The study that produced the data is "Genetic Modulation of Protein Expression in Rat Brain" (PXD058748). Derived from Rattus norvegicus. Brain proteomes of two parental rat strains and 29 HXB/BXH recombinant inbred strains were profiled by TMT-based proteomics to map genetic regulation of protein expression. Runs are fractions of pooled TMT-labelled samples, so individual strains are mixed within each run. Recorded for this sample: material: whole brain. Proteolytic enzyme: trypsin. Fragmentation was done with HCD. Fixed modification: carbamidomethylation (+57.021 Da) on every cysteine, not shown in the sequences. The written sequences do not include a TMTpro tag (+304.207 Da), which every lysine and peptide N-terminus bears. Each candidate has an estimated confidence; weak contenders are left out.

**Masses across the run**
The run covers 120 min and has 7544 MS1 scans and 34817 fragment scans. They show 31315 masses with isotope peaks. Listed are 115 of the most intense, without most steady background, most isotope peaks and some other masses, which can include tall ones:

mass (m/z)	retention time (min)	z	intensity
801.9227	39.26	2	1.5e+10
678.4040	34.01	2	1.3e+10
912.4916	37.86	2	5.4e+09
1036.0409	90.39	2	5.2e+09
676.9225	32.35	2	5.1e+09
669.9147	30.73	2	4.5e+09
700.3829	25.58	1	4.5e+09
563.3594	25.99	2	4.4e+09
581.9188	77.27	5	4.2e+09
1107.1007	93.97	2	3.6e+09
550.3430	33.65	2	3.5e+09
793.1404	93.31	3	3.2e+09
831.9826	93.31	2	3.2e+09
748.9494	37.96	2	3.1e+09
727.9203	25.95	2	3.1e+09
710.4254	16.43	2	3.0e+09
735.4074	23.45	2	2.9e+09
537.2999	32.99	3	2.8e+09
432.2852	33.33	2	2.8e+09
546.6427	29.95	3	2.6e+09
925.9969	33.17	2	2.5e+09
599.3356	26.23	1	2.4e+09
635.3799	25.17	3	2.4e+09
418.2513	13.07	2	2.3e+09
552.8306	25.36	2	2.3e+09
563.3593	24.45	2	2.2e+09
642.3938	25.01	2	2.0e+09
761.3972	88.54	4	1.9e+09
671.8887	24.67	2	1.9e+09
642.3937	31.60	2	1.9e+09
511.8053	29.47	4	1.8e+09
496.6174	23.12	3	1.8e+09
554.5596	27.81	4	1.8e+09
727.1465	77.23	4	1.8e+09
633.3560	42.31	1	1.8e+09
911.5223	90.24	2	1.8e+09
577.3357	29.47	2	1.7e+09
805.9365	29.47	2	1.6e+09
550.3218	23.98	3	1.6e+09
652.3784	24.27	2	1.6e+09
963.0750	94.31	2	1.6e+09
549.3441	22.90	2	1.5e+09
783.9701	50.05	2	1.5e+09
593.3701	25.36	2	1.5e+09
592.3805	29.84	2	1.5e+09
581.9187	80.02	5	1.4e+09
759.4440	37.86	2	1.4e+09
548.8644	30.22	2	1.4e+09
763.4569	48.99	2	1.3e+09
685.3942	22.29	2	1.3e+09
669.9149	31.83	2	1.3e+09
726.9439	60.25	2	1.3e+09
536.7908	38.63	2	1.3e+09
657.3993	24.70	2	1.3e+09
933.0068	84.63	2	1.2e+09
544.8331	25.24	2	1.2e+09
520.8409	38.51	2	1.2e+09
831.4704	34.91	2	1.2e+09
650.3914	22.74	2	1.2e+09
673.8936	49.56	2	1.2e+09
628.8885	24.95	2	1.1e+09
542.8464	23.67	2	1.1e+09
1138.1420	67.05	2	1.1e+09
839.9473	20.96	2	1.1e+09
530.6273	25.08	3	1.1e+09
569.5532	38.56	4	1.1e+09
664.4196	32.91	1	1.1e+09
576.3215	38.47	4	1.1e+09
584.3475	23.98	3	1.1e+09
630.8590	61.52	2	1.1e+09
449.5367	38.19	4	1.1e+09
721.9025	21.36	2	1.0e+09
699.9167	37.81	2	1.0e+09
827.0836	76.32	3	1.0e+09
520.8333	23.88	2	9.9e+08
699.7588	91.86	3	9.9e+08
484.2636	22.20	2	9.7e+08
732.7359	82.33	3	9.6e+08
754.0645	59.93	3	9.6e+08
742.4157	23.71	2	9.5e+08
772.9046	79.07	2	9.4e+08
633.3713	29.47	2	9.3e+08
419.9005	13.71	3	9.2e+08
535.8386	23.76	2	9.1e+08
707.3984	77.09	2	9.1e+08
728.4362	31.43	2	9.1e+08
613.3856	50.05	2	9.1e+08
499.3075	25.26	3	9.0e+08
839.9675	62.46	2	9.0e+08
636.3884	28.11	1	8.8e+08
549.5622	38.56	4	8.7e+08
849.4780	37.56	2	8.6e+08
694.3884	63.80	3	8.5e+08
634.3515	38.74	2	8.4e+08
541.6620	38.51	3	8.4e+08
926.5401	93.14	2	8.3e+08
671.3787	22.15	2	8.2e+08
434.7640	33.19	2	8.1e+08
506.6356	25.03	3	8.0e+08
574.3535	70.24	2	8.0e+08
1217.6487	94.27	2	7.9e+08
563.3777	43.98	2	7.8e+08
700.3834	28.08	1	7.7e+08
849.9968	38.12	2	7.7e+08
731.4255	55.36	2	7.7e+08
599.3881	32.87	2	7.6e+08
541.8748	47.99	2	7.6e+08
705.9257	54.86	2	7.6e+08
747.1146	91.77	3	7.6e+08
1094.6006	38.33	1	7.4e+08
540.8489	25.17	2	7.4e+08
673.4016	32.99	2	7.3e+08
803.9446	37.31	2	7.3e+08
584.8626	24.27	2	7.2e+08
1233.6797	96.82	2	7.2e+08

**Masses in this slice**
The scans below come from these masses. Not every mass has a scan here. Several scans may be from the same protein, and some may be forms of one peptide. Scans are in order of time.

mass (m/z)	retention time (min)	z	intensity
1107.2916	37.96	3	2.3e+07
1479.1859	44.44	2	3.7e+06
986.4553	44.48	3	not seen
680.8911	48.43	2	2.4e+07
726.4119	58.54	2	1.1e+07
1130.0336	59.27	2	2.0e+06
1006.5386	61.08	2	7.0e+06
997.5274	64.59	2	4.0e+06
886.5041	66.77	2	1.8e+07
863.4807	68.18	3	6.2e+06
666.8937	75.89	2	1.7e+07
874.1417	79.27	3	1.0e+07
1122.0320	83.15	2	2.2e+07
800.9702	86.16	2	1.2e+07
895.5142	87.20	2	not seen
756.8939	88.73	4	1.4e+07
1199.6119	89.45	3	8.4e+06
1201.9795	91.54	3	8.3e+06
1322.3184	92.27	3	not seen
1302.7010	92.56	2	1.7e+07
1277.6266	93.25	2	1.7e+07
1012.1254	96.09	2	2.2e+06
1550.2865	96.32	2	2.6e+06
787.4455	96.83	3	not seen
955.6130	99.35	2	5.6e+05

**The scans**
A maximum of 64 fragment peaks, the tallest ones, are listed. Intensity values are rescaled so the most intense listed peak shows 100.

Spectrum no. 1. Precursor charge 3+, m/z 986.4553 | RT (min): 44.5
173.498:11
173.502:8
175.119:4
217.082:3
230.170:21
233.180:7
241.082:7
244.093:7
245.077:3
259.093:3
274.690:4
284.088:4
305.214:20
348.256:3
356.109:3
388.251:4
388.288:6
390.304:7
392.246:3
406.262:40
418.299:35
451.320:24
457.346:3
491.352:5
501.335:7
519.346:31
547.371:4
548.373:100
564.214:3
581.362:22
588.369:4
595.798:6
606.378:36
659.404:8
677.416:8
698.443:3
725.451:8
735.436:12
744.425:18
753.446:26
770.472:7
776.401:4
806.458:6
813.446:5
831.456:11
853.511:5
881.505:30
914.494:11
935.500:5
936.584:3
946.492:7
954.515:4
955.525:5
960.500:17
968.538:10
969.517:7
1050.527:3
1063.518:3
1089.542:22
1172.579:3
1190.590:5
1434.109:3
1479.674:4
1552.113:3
Rank 1: IYYSEETSSDQGNEDEEEPK [99%]
Peak annotations: 451.320 -> y1 | 548.373 -> y2 | 274.690 -> y2^2 | 677.416 -> y3 | 806.458 -> y4 | 935.500 -> y5 | 1050.527 -> y6 | 418.299 -> b1 | 581.362 -> b2 | 744.425 -> b3 | 831.456 -> b4 | 960.500 -> b5 | 1089.542 -> b6 | 1190.590 -> b7 | 1479.674 -> b10 | 659.404 -> y3-18 | 813.446 -> b4-18 | 1172.579 -> b7-18 | 390.304 -> a1 | 217.082 -> internal SE | 241.082 -> internal EE-18 | 244.093 -> internal DQ | 245.077 -> internal ED | 259.093 -> internal EE | 305.214 -> cleaved tag

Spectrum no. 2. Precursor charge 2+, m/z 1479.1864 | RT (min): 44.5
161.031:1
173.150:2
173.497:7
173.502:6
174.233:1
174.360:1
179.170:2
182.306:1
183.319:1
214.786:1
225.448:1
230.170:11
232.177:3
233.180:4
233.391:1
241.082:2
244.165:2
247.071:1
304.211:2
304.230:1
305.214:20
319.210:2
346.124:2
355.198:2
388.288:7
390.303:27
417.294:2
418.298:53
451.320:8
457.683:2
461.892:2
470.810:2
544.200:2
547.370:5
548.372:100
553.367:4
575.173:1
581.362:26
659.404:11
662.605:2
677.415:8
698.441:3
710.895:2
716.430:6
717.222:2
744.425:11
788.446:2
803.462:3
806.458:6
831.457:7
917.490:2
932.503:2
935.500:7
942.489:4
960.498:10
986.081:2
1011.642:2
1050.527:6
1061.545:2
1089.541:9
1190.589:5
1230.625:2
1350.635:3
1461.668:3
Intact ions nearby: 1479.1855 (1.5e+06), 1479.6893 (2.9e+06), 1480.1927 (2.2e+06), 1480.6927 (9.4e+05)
The same neutral mass as scan 1, in a different charge state and at about the same time. Shared peaks include that scan's b6, b7, y1, y2, y3, y4, y5 and y6.
Rank 1: IYYSEETSSDQGNEDEEEPK [99%]
Peak annotations: 451.320 -> y1 | 548.372 -> y2 | 677.415 -> y3 | 806.458 -> y4 | 935.500 -> y5 | 1050.527 -> y6 | 1350.635 -> y9 | 418.298 -> b1 | 581.362 -> b2 | 744.425 -> b3 | 831.457 -> b4 | 960.498 -> b5 | 1089.541 -> b6 | 1190.589 -> b7 | 659.404 -> y3-18 | 788.446 -> y4-18 | 917.490 -> y5-18 | 942.489 -> b5-18 | 1461.668 -> b10-18 | 390.303 -> a1 | 553.367 -> a2 | 716.430 -> a3 | 803.462 -> a4 | 932.503 -> a5 | 1061.545 -> a6 | 346.124 -> internal SEE | 305.214 -> cleaved tag

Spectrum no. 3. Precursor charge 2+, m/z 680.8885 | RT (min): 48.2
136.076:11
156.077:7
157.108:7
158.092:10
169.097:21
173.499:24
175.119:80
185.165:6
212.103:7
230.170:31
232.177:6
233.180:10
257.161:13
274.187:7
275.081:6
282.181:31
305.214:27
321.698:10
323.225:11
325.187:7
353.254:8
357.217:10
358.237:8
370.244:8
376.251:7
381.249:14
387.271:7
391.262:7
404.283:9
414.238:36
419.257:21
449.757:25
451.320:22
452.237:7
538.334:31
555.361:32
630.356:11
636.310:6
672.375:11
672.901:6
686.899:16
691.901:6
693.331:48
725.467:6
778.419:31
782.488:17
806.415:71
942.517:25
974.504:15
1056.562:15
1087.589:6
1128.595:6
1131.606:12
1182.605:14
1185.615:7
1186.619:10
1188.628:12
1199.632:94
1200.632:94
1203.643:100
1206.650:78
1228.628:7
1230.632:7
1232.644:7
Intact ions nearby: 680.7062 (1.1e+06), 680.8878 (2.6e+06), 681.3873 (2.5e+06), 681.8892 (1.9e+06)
Rank 1: NCGGIPALVR [99%]
Peak annotations: 175.119 -> y1 | 274.187 -> y2 | 387.271 -> y3 | 555.361 -> y5 | 725.467 -> y7 | 782.488 -> y8 | 942.517 -> y9 | 419.257 -> b1 | 636.310 -> b3 | 693.331 -> b4 | 806.415 -> b5 | 974.504 -> b7 | 1087.589 -> b8 | 157.108 -> y1-18 | 158.092 -> y1-17 | 257.161 -> y2-17 | 370.244 -> y3-17 | 538.334 -> y5-17 | 391.262 -> a1 | 778.419 -> a5 | 672.375 -> precursor-17^2 | 275.081 -> internal CGG | 282.181 -> internal IPA | 325.187 -> internal GGIP | 381.249 -> internal PALV | 305.214 -> cleaved tag

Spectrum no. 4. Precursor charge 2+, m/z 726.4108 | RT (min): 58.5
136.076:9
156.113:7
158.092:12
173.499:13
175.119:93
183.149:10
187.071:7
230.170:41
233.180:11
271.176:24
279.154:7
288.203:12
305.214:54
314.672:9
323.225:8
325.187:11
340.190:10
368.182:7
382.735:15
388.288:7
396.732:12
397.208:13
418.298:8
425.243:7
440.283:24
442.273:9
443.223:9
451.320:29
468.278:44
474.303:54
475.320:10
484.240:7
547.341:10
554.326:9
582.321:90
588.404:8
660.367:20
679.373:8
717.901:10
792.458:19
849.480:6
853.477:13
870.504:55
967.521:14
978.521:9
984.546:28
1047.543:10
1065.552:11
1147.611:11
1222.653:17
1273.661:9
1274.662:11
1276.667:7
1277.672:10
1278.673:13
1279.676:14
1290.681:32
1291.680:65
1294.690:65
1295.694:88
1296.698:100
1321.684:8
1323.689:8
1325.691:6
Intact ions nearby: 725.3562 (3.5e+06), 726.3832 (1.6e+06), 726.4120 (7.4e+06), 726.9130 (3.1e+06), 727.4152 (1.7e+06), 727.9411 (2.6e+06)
Rank 1: YNPIGESVLR [99%]
Peak annotations: 175.119 -> y1 | 288.203 -> y2 | 474.303 -> y4 | 660.367 -> y6 | 870.504 -> y8 | 984.546 -> y9 | 468.278 -> b1 | 582.321 -> b2 | 679.373 -> b3 | 792.458 -> b4 | 849.480 -> b5 | 978.521 -> b6 | 1065.552 -> b7 | 158.092 -> y1-17 | 271.176 -> y2-17 | 853.477 -> y8-17 | 967.521 -> y9-17 | 1047.543 -> b7-18 | 440.283 -> a1 | 554.326 -> a2 | 717.901 -> precursor-17^2 | 187.071 -> internal GE | 325.187 -> internal NPI | 397.208 -> internal PIGE | 484.240 -> internal PIGES | 136.076 -> imm(Y) | 305.214 -> cleaved tag

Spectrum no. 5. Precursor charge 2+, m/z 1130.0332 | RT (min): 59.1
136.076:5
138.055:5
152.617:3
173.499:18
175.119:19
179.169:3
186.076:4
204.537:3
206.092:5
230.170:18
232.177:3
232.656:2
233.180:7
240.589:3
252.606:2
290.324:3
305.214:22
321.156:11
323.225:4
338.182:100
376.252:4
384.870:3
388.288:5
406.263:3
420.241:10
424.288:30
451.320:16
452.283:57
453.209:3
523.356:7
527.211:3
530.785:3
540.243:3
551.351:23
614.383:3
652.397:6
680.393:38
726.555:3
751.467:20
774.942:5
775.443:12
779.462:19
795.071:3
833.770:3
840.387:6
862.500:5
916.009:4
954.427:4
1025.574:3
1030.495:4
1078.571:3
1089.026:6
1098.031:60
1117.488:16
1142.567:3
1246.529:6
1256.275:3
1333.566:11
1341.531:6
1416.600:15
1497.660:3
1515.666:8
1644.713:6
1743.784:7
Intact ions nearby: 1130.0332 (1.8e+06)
Rank 1: FVEVM(ox)SEYNATQSDYR [99%]
Peak annotations: 175.119 -> y1 | 338.182 -> y2 | 453.209 -> y3 | 540.243 -> y4 | 840.387 -> y7 | 954.427 -> y8 | 1117.488 -> y9 | 1246.529 -> y10 | 1333.566 -> y11 | 452.283 -> b1 | 551.351 -> b2 | 680.393 -> b3 | 779.462 -> b4 | 1142.567 -> b7 | 321.156 -> y2-17 | 1416.600 -> y12-64 | 1515.666 -> y13-64 | 1644.713 -> y14-64 | 1743.784 -> y15-64 | 862.500 -> b5-64 | 1078.571 -> b7-64 | 424.288 -> a1 | 523.356 -> a2 | 652.397 -> a3 | 751.467 -> a4 | 1098.031 -> precursor-64^2 | 136.076 -> imm(Y) | 305.214 -> cleaved tag

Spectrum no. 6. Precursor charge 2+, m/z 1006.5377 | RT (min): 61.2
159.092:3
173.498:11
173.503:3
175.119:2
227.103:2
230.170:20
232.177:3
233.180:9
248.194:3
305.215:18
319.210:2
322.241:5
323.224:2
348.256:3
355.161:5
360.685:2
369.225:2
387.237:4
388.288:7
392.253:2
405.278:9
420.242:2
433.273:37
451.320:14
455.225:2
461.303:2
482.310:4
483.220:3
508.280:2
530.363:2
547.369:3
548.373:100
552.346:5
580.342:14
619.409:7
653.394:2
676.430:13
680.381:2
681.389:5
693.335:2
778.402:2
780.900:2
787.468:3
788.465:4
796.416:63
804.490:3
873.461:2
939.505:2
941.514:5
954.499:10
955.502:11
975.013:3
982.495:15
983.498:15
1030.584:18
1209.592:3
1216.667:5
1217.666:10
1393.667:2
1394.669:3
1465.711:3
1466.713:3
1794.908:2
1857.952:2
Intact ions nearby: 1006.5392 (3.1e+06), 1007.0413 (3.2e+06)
Rank 1: QFTDWPEQGAPK [99%]
Peak annotations: 451.320 -> y1 | 548.373 -> y2 | 619.409 -> y3 | 676.430 -> y4 | 804.490 -> y5 | 1030.584 -> y7 | 1216.667 -> y8 | 433.273 -> b1 | 580.342 -> b2 | 681.389 -> b3 | 796.416 -> b4 | 982.495 -> b5 | 1393.667 -> b9 | 530.363 -> y2-18 | 787.468 -> y5-17 | 778.402 -> b4-18 | 405.278 -> a1 | 552.346 -> a2 | 653.394 -> a3 | 954.499 -> a5 | 227.103 -> internal PE | 355.161 -> internal PEQ | 483.220 -> internal PEQGA | 159.092 -> imm(W) | 305.215 -> cleaved tag | 955.502 -> a5+i | 983.498 -> b5+i | 1394.669 -> b9+i

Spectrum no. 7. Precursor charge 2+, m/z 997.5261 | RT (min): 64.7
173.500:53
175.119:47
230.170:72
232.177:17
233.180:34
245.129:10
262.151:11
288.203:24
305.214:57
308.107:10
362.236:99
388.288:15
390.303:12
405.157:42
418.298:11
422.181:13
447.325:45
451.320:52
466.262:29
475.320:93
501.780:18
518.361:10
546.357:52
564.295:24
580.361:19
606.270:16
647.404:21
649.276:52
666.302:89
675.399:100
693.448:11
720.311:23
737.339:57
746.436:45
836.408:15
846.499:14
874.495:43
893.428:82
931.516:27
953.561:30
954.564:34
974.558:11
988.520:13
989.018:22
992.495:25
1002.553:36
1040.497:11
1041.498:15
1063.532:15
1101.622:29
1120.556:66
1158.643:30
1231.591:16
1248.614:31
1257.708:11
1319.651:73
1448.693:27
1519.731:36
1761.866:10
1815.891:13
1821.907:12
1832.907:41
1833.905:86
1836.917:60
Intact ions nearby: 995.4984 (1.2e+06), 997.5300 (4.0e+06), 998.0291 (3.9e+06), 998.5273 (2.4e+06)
Rank 1: GLAEAQGAVGVAPFCSR [99%]
Peak annotations: 175.119 -> y1 | 262.151 -> y2 | 422.181 -> y3 | 666.302 -> y5 | 737.339 -> y6 | 836.408 -> y7 | 893.428 -> y8 | 992.495 -> y9 | 1063.532 -> y10 | 1120.556 -> y11 | 1248.614 -> y12 | 1319.651 -> y13 | 1448.693 -> y14 | 1519.731 -> y15 | 362.236 -> b1 | 475.320 -> b2 | 546.357 -> b3 | 675.399 -> b4 | 746.436 -> b5 | 874.495 -> b6 | 931.516 -> b7 | 1002.553 -> b8 | 1101.622 -> b9 | 1158.643 -> b10 | 1257.708 -> b11 | 405.157 -> y3-17 | 649.276 -> y5-17 | 720.311 -> y6-17 | 1231.591 -> y12-17 | 447.325 -> a2 | 518.361 -> a3 | 647.404 -> a4 | 846.499 -> a6 | 974.558 -> a8 | 988.520 -> precursor-18^2 | 989.018 -> precursor-17^2 | 245.129 -> internal PF | 308.107 -> internal FC | 305.214 -> cleaved tag

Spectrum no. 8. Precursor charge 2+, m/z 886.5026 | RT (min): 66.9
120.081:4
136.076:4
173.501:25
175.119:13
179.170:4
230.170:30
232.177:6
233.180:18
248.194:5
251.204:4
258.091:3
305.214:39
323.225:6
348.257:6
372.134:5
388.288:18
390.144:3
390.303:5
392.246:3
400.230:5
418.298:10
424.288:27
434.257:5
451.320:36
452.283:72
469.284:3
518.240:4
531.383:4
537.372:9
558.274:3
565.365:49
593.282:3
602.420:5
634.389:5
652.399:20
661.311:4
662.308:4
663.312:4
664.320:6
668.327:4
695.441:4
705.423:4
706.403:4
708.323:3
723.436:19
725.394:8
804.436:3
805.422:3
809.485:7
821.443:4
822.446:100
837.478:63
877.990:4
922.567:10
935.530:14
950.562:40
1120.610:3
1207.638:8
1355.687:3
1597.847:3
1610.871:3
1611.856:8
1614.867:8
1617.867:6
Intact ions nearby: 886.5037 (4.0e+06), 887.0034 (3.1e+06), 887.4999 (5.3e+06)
Rank 1: FISANLPCNK [99%]
Peak annotations: 451.320 -> y1 | 725.394 -> y3 | 822.446 -> y4 | 935.530 -> y5 | 1120.610 -> y7 | 452.283 -> b1 | 565.365 -> b2 | 652.399 -> b3 | 723.436 -> b4 | 837.478 -> b5 | 950.562 -> b6 | 1207.638 -> b8 | 804.436 -> y4-18 | 805.422 -> y4-17 | 634.389 -> b3-18 | 705.423 -> b4-18 | 424.288 -> a1 | 537.372 -> a2 | 695.441 -> a4 | 809.485 -> a5 | 922.567 -> a6 | 877.990 -> precursor-17^2 | 258.091 -> internal PC | 372.134 -> internal PCN | 120.081 -> imm(F) | 305.214 -> cleaved tag

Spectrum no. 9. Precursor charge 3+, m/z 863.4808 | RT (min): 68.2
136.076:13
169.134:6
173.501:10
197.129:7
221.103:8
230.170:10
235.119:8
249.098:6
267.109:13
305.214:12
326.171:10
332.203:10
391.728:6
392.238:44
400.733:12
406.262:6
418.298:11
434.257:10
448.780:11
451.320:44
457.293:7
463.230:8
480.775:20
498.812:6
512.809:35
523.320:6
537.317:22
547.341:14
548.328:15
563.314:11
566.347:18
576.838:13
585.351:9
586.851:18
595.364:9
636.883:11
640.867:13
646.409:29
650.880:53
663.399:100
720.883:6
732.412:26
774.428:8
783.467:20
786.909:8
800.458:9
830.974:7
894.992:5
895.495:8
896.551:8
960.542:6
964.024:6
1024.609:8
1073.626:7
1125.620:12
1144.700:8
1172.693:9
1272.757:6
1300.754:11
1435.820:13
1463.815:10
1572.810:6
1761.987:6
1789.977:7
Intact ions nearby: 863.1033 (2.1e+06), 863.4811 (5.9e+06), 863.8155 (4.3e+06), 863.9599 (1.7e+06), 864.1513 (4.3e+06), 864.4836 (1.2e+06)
Rank 1: RELQELVQYPVEHPDK [99%]
Peak annotations: 451.320 -> y1 | 566.347 -> y2 | 663.399 -> y3 | 332.203 -> y3^2 | 800.458 -> y4 | 400.733 -> y4^2 | 1125.620 -> y7 | 563.314 -> y7^2 | 960.542 -> b5 | 480.775 -> b5^2 | 1073.626 -> b6 | 537.317 -> b6^2 | 1172.693 -> b7 | 586.851 -> b7^2 | 1300.754 -> b8 | 650.880 -> b8^2 | 1463.815 -> b9 | 732.412 -> b9^2 | 894.992 -> b12^2 | 391.728 -> y4-18^2 | 1144.700 -> a7 | 1272.757 -> a8 | 1435.820 -> a9 | 169.134 -> internal PV-28 | 197.129 -> internal PV | 235.119 -> internal HP | 249.098 -> internal EH-18 | 267.109 -> internal EH | 326.171 -> internal PVE | 463.230 -> internal PVEH | 136.076 -> imm(Y) | 305.214 -> cleaved tag | 895.495 -> b12^2+i

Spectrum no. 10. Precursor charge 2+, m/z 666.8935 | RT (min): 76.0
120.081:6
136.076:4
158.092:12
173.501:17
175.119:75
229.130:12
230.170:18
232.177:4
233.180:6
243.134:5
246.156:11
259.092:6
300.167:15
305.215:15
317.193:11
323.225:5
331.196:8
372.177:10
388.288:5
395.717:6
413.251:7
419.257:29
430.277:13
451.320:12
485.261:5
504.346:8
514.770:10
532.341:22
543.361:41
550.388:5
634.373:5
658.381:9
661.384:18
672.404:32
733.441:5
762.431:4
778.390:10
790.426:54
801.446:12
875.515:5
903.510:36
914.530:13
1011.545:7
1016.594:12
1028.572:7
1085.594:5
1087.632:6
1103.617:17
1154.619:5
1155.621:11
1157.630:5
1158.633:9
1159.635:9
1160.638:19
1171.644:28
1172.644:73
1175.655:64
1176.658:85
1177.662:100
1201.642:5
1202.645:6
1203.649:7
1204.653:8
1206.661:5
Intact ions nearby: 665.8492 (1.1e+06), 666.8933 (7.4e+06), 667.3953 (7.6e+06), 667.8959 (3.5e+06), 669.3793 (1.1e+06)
Rank 1: NIEEILAAR [99%]
Peak annotations: 175.119 -> y1 | 246.156 -> y2 | 317.193 -> y3 | 430.277 -> y4 | 543.361 -> y5 | 672.404 -> y6 | 801.446 -> y7 | 914.530 -> y8 | 419.257 -> b1 | 532.341 -> b2 | 661.384 -> b3 | 790.426 -> b4 | 903.510 -> b5 | 1016.594 -> b6 | 1087.632 -> b7 | 158.092 -> y1-17 | 229.130 -> y2-17 | 300.167 -> y3-17 | 413.251 -> y4-17 | 504.346 -> a2 | 762.431 -> a4 | 875.515 -> a5 | 658.381 -> precursor-17^2 | 243.134 -> internal IE | 259.092 -> internal EE | 372.177 -> internal IEE | 485.261 -> internal IEEI | 305.215 -> cleaved tag

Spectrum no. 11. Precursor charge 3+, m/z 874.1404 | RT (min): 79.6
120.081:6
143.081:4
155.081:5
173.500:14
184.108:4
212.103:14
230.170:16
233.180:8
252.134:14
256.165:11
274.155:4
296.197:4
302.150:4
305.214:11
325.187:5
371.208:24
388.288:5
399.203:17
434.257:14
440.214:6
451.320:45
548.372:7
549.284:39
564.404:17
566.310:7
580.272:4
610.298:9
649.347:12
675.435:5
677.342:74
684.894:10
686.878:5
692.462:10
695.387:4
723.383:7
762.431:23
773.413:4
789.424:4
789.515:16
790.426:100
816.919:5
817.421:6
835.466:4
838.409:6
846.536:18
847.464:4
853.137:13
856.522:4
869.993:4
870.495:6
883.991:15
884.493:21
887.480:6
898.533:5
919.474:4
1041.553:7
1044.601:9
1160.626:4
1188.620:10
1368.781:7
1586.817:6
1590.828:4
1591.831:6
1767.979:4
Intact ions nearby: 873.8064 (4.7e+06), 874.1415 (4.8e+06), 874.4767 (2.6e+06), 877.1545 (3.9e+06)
Rank 1: EDQLPPGFPNIDM(ox)GPQLK [90%]
Peak annotations: 451.320 -> y1 | 564.404 -> y2 | 692.462 -> y3 | 789.515 -> y4 | 846.536 -> y5 | 434.257 -> b1 | 549.284 -> b2 | 677.342 -> b3 | 790.426 -> b4 | 887.480 -> b5 | 1041.553 -> b7 | 1188.620 -> b8 | 675.435 -> y3-17 | 1044.601 -> y7-64 | 1368.781 -> y10-64 | 649.347 -> a3 | 762.431 -> a4 | 1160.626 -> a8 | 155.081 -> internal PG | 184.108 -> internal PN-28 | 212.103 -> internal PN | 252.134 -> internal PPG | 302.150 -> internal PGF | 325.187 -> internal PNI | 399.203 -> internal PPGF | 440.214 -> internal PNID | 610.298 -> internal PPGFPN | 120.081 -> imm(F) | 305.214 -> cleaved tag

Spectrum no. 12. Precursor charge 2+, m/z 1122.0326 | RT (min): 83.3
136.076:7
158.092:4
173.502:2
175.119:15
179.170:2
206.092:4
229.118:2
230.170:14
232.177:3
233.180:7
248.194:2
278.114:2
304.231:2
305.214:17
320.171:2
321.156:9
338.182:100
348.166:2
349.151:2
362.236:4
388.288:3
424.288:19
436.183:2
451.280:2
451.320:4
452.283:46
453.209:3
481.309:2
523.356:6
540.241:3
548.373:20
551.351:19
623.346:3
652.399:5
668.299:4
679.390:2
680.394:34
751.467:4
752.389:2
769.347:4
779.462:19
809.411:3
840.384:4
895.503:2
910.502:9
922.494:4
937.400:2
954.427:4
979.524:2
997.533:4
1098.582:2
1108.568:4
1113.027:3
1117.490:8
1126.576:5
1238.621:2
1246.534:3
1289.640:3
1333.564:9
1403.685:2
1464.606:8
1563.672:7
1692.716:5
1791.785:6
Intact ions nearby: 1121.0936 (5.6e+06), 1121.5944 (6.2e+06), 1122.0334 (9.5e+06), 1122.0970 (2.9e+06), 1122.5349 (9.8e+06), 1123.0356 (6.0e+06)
Relative to scan 5, this peptide measures about 16.00 Da lighter. Shared peaks include that scan's y2, y3, y4, y7, y8, y9, y10 and y11. Moved by the same mass: that scan's b7 to 1126.576.
Rank 1: FVEVMSEYNATQSDYR [99%]
Peak annotations: 175.119 -> y1 | 338.182 -> y2 | 453.209 -> y3 | 540.241 -> y4 | 668.299 -> y5 | 769.347 -> y6 | 840.384 -> y7 | 954.427 -> y8 | 1117.490 -> y9 | 1246.534 -> y10 | 1333.564 -> y11 | 1464.606 -> y12 | 1563.672 -> y13 | 1692.716 -> y14 | 1791.785 -> y15 | 452.283 -> b1 | 551.351 -> b2 | 680.394 -> b3 | 779.462 -> b4 | 910.502 -> b5 | 997.533 -> b6 | 1126.576 -> b7 | 1289.640 -> b8 | 1403.685 -> b9 | 158.092 -> y1-17 | 320.171 -> y2-18 | 321.156 -> y2-17 | 436.183 -> y3-17 | 937.400 -> y8-17 | 979.524 -> b6-18 | 1108.568 -> b7-18 | 424.288 -> a1 | 523.356 -> a2 | 652.399 -> a3 | 751.467 -> a4 | 1098.582 -> a7 | 1113.027 -> precursor-18^2 | 229.118 -> internal VE | 278.114 -> internal YN | 349.151 -> internal YNA | 136.076 -> imm(Y) | 305.214 -> cleaved tag
Likely co-fragmented peptide: GFNEGLWEIDNNPK [z=2] - 451.320 -> y1 | 548.373 -> y2 | 623.346 -> b3 | 752.389 -> b4 | 809.411 -> b5 | 922.494 -> b6

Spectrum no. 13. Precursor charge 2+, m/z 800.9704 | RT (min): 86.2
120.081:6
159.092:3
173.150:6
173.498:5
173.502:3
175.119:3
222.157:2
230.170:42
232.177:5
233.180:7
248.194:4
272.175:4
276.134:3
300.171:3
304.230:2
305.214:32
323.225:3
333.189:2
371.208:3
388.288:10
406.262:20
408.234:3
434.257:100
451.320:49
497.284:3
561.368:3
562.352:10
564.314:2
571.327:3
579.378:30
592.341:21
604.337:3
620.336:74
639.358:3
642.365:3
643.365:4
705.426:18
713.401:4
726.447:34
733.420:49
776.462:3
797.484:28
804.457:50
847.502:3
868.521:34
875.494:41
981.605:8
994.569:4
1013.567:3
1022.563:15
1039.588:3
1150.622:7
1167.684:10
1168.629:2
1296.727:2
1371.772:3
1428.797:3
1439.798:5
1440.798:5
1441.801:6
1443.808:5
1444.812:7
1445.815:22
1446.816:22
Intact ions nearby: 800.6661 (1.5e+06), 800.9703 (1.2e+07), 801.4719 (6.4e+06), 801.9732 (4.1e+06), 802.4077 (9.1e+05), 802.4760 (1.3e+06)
Rank 1: EWIAAFQK [99%]
Peak annotations: 451.320 -> y1 | 579.378 -> y2 | 726.447 -> y3 | 797.484 -> y4 | 868.521 -> y5 | 981.605 -> y6 | 1167.684 -> y7 | 434.257 -> b1 | 620.336 -> b2 | 733.420 -> b3 | 804.457 -> b4 | 875.494 -> b5 | 1022.563 -> b6 | 1150.622 -> b7 | 561.368 -> y2-18 | 562.352 -> y2-17 | 406.262 -> a1 | 592.341 -> a2 | 705.426 -> a3 | 776.462 -> a4 | 847.502 -> a5 | 994.569 -> a6 | 272.175 -> internal WI-28 | 276.134 -> internal FQ | 300.171 -> internal WI | 371.208 -> internal WIA | 120.081 -> imm(F) | 159.092 -> imm(W) | 305.214 -> cleaved tag

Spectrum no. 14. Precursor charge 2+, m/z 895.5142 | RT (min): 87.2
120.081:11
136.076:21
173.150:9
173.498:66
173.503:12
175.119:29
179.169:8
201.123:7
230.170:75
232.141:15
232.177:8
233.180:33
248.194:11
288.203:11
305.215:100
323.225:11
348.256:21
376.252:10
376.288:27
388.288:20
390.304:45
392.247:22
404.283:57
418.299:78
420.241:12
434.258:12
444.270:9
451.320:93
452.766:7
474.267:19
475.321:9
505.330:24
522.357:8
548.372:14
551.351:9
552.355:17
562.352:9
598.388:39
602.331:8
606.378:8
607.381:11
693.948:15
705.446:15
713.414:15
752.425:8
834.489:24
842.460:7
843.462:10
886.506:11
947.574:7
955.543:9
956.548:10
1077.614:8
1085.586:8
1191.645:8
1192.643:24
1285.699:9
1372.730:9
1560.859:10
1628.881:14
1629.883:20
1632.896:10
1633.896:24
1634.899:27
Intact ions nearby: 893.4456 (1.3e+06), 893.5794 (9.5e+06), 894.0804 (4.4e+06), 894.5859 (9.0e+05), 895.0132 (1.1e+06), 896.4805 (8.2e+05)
Rank 1: ISTVELEDFK with an M+1 precursor [80%]; alternatively ISTITQEDFK [5%]
Peak annotations for the leading candidate: 451.320 -> y1 | 598.388 -> y2 | 713.414 -> y3 | 842.460 -> y4 | 955.543 -> y5 | 418.299 -> b1 | 505.330 -> b2 | 606.378 -> b3 | 705.446 -> b4 | 834.489 -> b5 | 947.574 -> b6 | 1191.645 -> b8 | 390.304 -> a1 | 886.506 -> precursor-17^2 | 120.081 -> imm(F) | 305.215 -> cleaved tag | 607.381 -> b3+i | 843.462 -> y4+i | 956.548 -> y5+i | 1192.643 -> b8+i

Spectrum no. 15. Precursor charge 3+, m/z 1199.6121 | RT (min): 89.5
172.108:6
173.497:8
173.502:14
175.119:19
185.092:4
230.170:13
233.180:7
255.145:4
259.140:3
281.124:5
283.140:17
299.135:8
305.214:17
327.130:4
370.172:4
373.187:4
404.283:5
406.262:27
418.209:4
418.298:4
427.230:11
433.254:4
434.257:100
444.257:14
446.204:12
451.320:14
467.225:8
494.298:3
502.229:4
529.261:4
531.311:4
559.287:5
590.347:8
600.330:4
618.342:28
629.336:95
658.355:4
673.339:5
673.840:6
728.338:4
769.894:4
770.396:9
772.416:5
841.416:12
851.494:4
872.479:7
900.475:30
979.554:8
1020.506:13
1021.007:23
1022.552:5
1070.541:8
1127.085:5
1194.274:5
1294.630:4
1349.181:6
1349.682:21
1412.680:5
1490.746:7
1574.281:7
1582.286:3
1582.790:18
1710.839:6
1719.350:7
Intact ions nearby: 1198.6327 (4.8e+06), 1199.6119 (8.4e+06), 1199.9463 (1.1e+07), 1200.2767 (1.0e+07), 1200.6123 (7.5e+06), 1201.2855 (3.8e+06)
Rank 1: EPSPGQPSNFIVPFQEQVWQRPDGQPATR [90%]
Peak annotations: 175.119 -> y1 | 444.257 -> y4 | 629.336 -> y6 | 841.416 -> y8 | 769.894 -> y13^2 | 1020.506 -> y17^2 | 1349.181 -> y23^2 | 1582.286 -> y28^2 | 434.257 -> b1 | 531.311 -> b2 | 618.342 -> b3 | 772.416 -> b5 | 900.475 -> b6 | 259.140 -> y2-17 | 427.230 -> y4-17 | 1294.630 -> y11-17 | 600.330 -> b3-18 | 406.262 -> a1 | 590.347 -> a3 | 872.479 -> a6 | 185.092 -> internal PS | 281.124 -> internal PSN-18 | 283.140 -> internal PGQ | 299.135 -> internal PSN | 370.172 -> internal SPGQ | 373.187 -> internal PFQ | 446.204 -> internal PSNF | 467.225 -> internal PSPGQ | 502.229 -> internal PFQE | 559.287 -> internal PSNFI | 658.355 -> internal PSNFIV | 305.214 -> cleaved tag | 1021.007 -> y17^2+i

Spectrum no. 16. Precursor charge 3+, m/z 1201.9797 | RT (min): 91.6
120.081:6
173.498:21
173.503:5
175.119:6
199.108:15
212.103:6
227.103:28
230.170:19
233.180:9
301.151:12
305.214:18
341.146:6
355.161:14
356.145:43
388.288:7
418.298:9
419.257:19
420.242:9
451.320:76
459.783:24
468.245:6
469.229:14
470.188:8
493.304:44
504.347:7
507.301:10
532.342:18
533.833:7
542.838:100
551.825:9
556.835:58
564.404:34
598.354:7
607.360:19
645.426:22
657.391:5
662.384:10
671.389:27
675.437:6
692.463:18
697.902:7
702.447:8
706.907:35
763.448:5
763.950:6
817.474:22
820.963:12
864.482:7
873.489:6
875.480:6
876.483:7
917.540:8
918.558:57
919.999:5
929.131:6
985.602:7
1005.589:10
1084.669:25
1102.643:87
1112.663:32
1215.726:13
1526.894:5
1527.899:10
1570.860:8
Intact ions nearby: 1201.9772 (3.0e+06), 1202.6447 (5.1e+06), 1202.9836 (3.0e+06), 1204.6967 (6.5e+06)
Rank 1: NILGDM(ox)LVTQALDSQNPEELPSPEQLK [90%]
Peak annotations: 451.320 -> y1 | 564.404 -> y2 | 692.463 -> y3 | 918.558 -> y5 | 459.783 -> y5^2 | 1005.589 -> y6 | 1102.643 -> y7 | 551.825 -> y7^2 | 1215.726 -> y8 | 1570.860 -> y11 | 419.257 -> b1 | 532.342 -> b2 | 645.426 -> b3 | 702.447 -> b4 | 817.474 -> b5 | 675.437 -> y3-17 | 1112.663 -> b8-64 | 504.347 -> a2 | 301.151 -> internal TQA | 341.146 -> internal NPE | 355.161 -> internal PEQ | 356.145 -> internal PEE | 468.245 -> internal PEQL | 469.229 -> internal PEEL | 470.188 -> internal NPEE | 305.214 -> cleaved tag

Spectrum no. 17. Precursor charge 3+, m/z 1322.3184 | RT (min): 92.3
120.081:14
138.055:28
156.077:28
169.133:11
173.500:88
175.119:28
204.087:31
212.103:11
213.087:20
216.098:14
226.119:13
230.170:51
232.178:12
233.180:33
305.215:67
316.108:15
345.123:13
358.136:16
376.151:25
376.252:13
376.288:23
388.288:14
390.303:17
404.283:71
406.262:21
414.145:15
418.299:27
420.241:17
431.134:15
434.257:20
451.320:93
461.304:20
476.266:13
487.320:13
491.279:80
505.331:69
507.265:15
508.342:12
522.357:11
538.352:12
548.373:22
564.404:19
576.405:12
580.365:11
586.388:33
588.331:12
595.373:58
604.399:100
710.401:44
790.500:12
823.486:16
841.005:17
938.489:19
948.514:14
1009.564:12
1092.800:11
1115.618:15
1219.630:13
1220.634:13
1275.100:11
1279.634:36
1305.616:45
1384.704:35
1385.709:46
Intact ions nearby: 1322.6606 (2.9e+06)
Rank 1: VTVPSCPSSPCSSVTSSTENLVPDYWIDGSK [90%]
Peak annotations: 451.320 -> y1 | 538.352 -> y2 | 595.373 -> y3 | 710.401 -> y4 | 823.486 -> y5 | 1009.564 -> y6 | 1384.704 -> y9 | 404.283 -> b1 | 505.331 -> b2 | 604.399 -> b3 | 948.514 -> b6 | 1219.630 -> b9 | 487.320 -> b2-18 | 586.388 -> b3-18 | 376.288 -> a1 | 576.405 -> a3 | 345.123 -> internal PSC | 376.151 -> internal PDY | 305.215 -> cleaved tag | 1220.634 -> b9+i | 1385.709 -> y9+i

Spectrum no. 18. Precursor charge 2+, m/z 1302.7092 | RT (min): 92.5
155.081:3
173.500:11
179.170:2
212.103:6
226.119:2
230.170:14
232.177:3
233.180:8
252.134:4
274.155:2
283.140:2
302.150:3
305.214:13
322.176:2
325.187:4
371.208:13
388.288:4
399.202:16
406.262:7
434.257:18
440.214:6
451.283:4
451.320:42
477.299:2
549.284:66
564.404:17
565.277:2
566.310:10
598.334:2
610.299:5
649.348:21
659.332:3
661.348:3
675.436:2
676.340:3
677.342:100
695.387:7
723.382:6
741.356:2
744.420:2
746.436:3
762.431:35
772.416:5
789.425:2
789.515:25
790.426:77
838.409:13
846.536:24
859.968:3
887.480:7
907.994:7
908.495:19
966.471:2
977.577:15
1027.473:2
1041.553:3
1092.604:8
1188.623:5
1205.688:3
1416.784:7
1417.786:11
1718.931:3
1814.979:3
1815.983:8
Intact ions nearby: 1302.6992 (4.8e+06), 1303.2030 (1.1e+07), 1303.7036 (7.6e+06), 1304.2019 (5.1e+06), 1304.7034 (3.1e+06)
Relative to scan 11, the neutral mass is about 16.00 Da lighter. Shared peaks include scan 11's b4, b5, b7, b8, y1, y2, y4 and y5.
Rank 1: EDQLPPGFPNIDMGPQLK [90%]
Peak annotations: 451.320 -> y1 | 564.404 -> y2 | 789.515 -> y4 | 846.536 -> y5 | 977.577 -> y6 | 1092.604 -> y7 | 1205.688 -> y8 | 1416.784 -> y10 | 1814.979 -> y14 | 907.994 -> y14^2 | 434.257 -> b1 | 549.284 -> b2 | 677.342 -> b3 | 790.426 -> b4 | 887.480 -> b5 | 1041.553 -> b7 | 1188.623 -> b8 | 675.436 -> y3-17 | 659.332 -> b3-18 | 772.416 -> b4-18 | 406.262 -> a1 | 649.348 -> a3 | 762.431 -> a4 | 155.081 -> internal PG | 212.103 -> internal PN | 226.119 -> internal PQ | 252.134 -> internal PPG | 283.140 -> internal GPQ | 302.150 -> internal PGF | 325.187 -> internal PNI | 399.202 -> internal PPGF | 440.214 -> internal PNID | 610.299 -> internal PPGFPN | 305.214 -> cleaved tag | 1417.786 -> y10+i

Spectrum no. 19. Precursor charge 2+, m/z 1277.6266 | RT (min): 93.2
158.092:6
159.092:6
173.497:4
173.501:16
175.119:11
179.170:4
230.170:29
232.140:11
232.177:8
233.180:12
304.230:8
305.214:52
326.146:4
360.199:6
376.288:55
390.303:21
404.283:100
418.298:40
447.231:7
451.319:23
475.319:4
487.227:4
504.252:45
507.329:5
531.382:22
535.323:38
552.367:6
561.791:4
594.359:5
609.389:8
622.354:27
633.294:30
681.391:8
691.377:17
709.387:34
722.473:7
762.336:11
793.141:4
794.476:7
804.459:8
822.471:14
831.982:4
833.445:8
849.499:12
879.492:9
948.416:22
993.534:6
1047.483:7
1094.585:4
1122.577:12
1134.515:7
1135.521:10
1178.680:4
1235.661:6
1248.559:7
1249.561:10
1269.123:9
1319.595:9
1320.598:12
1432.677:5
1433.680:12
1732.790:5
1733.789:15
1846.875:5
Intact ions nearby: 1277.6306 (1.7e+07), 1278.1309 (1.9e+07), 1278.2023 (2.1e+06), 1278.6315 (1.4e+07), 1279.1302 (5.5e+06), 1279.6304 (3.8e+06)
Rank 1: VMSSIGNELANSVWEEGSQGR [99%]
Peak annotations: 175.119 -> y1 | 232.140 -> y2 | 360.199 -> y3 | 447.231 -> y4 | 504.252 -> y5 | 633.294 -> y6 | 762.336 -> y7 | 948.416 -> y8 | 1047.483 -> y9 | 1134.515 -> y10 | 1248.559 -> y11 | 1319.595 -> y12 | 1432.677 -> y13 | 1732.790 -> y16 | 404.283 -> b1 | 535.323 -> b2 | 622.354 -> b3 | 709.387 -> b4 | 822.471 -> b5 | 879.492 -> b6 | 993.534 -> b7 | 1122.577 -> b8 | 1235.661 -> b9 | 158.092 -> y1-17 | 487.227 -> y5-17 | 691.377 -> b4-18 | 804.459 -> b5-18 | 376.288 -> a1 | 507.329 -> a2 | 594.359 -> a3 | 681.391 -> a4 | 794.476 -> a5 | 1094.585 -> a8 | 1269.123 -> precursor-17^2 | 159.092 -> imm(W) | 305.214 -> cleaved tag | 1135.521 -> y10+i | 1249.561 -> y11+i | 1320.598 -> y12+i

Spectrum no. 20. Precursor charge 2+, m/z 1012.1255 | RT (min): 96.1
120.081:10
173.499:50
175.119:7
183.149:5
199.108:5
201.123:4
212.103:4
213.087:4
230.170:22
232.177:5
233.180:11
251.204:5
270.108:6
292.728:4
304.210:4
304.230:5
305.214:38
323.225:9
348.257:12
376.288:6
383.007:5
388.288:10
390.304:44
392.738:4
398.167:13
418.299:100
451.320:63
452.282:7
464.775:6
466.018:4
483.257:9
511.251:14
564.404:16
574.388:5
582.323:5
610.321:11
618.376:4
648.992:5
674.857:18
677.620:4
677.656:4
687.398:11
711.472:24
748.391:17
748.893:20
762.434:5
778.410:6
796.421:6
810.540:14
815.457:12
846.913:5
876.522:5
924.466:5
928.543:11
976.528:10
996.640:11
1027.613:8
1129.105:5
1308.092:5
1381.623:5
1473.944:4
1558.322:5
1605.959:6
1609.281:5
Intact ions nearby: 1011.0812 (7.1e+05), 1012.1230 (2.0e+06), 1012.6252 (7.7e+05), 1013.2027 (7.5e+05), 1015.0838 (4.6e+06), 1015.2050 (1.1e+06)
Rank 1: IPGDQIVSVVFIK [98%]
Peak annotations: 451.320 -> y1 | 564.404 -> y2 | 711.472 -> y3 | 810.540 -> y4 | 996.640 -> y6 | 1605.959 -> y12 | 418.299 -> b1 | 687.398 -> b4 | 815.457 -> b5 | 928.543 -> b6 | 1027.613 -> b7 | 390.304 -> a1 | 270.108 -> internal PGD | 398.167 -> internal PGDQ | 511.251 -> internal PGDQI | 610.321 -> internal PGDQIV | 120.081 -> imm(F) | 305.214 -> cleaved tag

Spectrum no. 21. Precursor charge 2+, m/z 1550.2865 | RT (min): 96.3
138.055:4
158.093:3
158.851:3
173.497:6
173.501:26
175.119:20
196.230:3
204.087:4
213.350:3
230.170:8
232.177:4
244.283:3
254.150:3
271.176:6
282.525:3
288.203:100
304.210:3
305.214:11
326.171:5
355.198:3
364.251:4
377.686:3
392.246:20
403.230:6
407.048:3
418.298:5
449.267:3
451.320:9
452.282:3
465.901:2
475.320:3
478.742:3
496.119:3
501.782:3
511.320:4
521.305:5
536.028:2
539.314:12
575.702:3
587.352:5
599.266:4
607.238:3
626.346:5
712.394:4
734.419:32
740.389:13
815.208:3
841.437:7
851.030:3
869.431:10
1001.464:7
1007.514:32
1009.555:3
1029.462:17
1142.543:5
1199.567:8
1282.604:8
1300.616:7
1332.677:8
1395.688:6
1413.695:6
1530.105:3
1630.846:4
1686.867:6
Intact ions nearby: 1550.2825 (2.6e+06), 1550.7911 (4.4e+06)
Rank 1: SFSNECLGTIGPVTPLDASDFALDIR [99%]
Peak annotations: 175.119 -> y1 | 288.203 -> y2 | 403.230 -> y3 | 587.352 -> y5 | 734.419 -> y6 | 1007.514 -> y9 | 1332.677 -> y12 | 1686.867 -> y16 | 392.246 -> b1 | 539.314 -> b2 | 626.346 -> b3 | 740.389 -> b4 | 869.431 -> b5 | 1029.462 -> b6 | 1142.543 -> b7 | 1199.567 -> b8 | 1300.616 -> b9 | 1413.695 -> b10 | 158.093 -> y1-17 | 271.176 -> y2-17 | 521.305 -> b2-18 | 1282.604 -> b9-18 | 1395.688 -> b10-18 | 364.251 -> a1 | 511.320 -> a2 | 712.394 -> a4 | 841.437 -> a5 | 1001.464 -> a6 | 254.150 -> internal GPV | 326.171 -> internal PLD | 355.198 -> internal GPVT | 599.266 -> internal PLDASD | 305.214 -> cleaved tag

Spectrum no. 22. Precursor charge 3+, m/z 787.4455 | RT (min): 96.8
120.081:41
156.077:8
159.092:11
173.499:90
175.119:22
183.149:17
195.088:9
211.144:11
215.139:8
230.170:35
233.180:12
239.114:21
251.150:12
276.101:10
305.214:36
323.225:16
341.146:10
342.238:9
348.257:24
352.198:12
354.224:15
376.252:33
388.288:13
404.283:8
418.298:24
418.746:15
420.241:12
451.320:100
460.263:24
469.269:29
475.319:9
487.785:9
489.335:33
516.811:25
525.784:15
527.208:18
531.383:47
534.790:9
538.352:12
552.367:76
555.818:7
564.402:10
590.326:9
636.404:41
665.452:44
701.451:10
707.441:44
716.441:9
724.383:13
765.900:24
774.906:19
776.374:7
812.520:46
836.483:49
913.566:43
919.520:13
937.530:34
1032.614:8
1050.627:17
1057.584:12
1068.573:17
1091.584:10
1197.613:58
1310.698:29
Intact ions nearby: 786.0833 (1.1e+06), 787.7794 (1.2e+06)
Rank 1: ALFAETMELHTFLTK [99%]
Peak annotations: 451.320 -> y1 | 552.367 -> y2 | 665.452 -> y3 | 812.520 -> y4 | 913.566 -> y5 | 1050.627 -> y6 | 376.252 -> b1 | 489.335 -> b2 | 636.404 -> b3 | 707.441 -> b4 | 836.483 -> b5 | 937.530 -> b6 | 1068.573 -> b7 | 1197.613 -> b8 | 1310.698 -> b9 | 724.383 -> b10^2 | 774.906 -> b11^2 | 1032.614 -> y6-18 | 516.811 -> y6-18^2 | 919.520 -> b6-18 | 765.900 -> b11-18^2 | 348.257 -> a1 | 215.139 -> internal LT | 239.114 -> internal HT | 251.150 -> internal LH | 352.198 -> internal LHT | 120.081 -> imm(F) | 305.214 -> cleaved tag

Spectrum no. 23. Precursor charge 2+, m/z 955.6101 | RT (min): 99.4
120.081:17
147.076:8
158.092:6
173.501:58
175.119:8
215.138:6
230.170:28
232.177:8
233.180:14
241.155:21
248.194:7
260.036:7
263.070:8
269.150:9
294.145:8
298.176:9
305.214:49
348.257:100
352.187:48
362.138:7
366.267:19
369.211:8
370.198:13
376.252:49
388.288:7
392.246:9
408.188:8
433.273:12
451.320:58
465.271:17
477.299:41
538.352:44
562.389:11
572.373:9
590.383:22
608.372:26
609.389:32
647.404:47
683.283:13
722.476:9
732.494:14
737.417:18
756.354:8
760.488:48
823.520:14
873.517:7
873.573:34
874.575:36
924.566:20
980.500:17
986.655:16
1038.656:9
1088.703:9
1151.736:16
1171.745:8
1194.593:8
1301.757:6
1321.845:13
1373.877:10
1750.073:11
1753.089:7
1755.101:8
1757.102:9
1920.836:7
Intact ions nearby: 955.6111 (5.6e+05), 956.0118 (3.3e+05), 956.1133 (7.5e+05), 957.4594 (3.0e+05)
Rank 1: ATIGILITTIASK [99%]
Peak annotations: 451.320 -> y1 | 538.352 -> y2 | 609.389 -> y3 | 722.476 -> y4 | 823.520 -> y5 | 924.566 -> y6 | 376.252 -> b1 | 477.299 -> b2 | 590.383 -> b3 | 647.404 -> b4 | 760.488 -> b5 | 873.573 -> b6 | 986.655 -> b7 | 572.373 -> b3-18 | 348.257 -> a1 | 562.389 -> a3 | 732.494 -> a5 | 215.138 -> internal TI | 305.214 -> cleaved tag | 874.575 -> b6+i

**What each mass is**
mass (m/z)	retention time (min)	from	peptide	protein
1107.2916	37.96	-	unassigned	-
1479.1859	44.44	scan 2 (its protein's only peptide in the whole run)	IYYSEETSSDQGNEDEEEPK	Plcg1 (rests on one peptide)
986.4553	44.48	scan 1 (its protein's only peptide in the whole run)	IYYSEETSSDQGNEDEEEPK	Plcg1 (rests on one peptide)
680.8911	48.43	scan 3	NCGGIPALVR	RCG53354 (A6JMY4)
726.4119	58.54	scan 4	YNPIGESVLR	Ampd2
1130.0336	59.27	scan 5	FVEVM(ox)SEYNATQSDYR	Stx1a
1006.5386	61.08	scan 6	QFTDWPEQGAPK	Ptprs
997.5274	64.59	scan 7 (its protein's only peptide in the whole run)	GLAEAQGAVGVAPFCSR	Nrxn2 (rests on one peptide)
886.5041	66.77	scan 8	FISANLPCNK	a variant or close relative of Ptprs
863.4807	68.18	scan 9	RELQELVQYPVEHPDK	Vcp
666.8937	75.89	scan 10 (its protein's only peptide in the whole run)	NIEEILAAR	Dnlz (rests on one peptide)
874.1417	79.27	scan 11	EDQLPPGFPNIDM(ox)GPQLK	Ptprs
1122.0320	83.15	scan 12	FVEVMSEYNATQSDYR	Stx1a
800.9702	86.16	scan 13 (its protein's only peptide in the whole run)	EWIAAFQK	Adap1 (rests on one peptide)
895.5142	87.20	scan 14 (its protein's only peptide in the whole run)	ISTVELEDFK with an M+1 precursor (uncertain)	Aspn, if the peptide is right (rests on one peptide)
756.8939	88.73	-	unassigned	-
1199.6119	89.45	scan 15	EPSPGQPSNFIVPFQEQVWQRPDGQPATR	Hspg2
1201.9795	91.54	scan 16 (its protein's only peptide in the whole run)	NILGDM(ox)LVTQALDSQNPEELPSPEQLK	Plcd3 (rests on one peptide)
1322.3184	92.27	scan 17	VTVPSCPSSPCSSVTSSTENLVPDYWIDGSK	Camk4
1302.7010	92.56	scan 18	EDQLPPGFPNIDMGPQLK	Ptprs
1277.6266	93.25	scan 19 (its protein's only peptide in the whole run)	VMSSIGNELANSVWEEGSQGR	Agap1 (rests on one peptide)
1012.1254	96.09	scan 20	IPGDQIVSVVFIK	Hspg2
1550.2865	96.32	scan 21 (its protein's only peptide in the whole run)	SFSNECLGTIGPVTPLDASDFALDIR	Pam (rests on one peptide)
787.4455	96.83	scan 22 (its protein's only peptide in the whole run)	ALFAETMELHTFLTK	Spire1 (rests on one peptide)
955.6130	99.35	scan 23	ATIGILITTIASK	Tnpo2

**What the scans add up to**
- Scans 6, 8, 11 and 18: 3 peptides of Receptor-type tyrosine-protein phosphatase S (Ptprs, Q64605) or of its close relatives.
- Scans 15 and 20: 2 peptides of Heparan sulfate proteoglycan 2 (Hspg2, F1LTJ5). These scans cover residues 126-138 and 1062-1090 of its 4408 residues.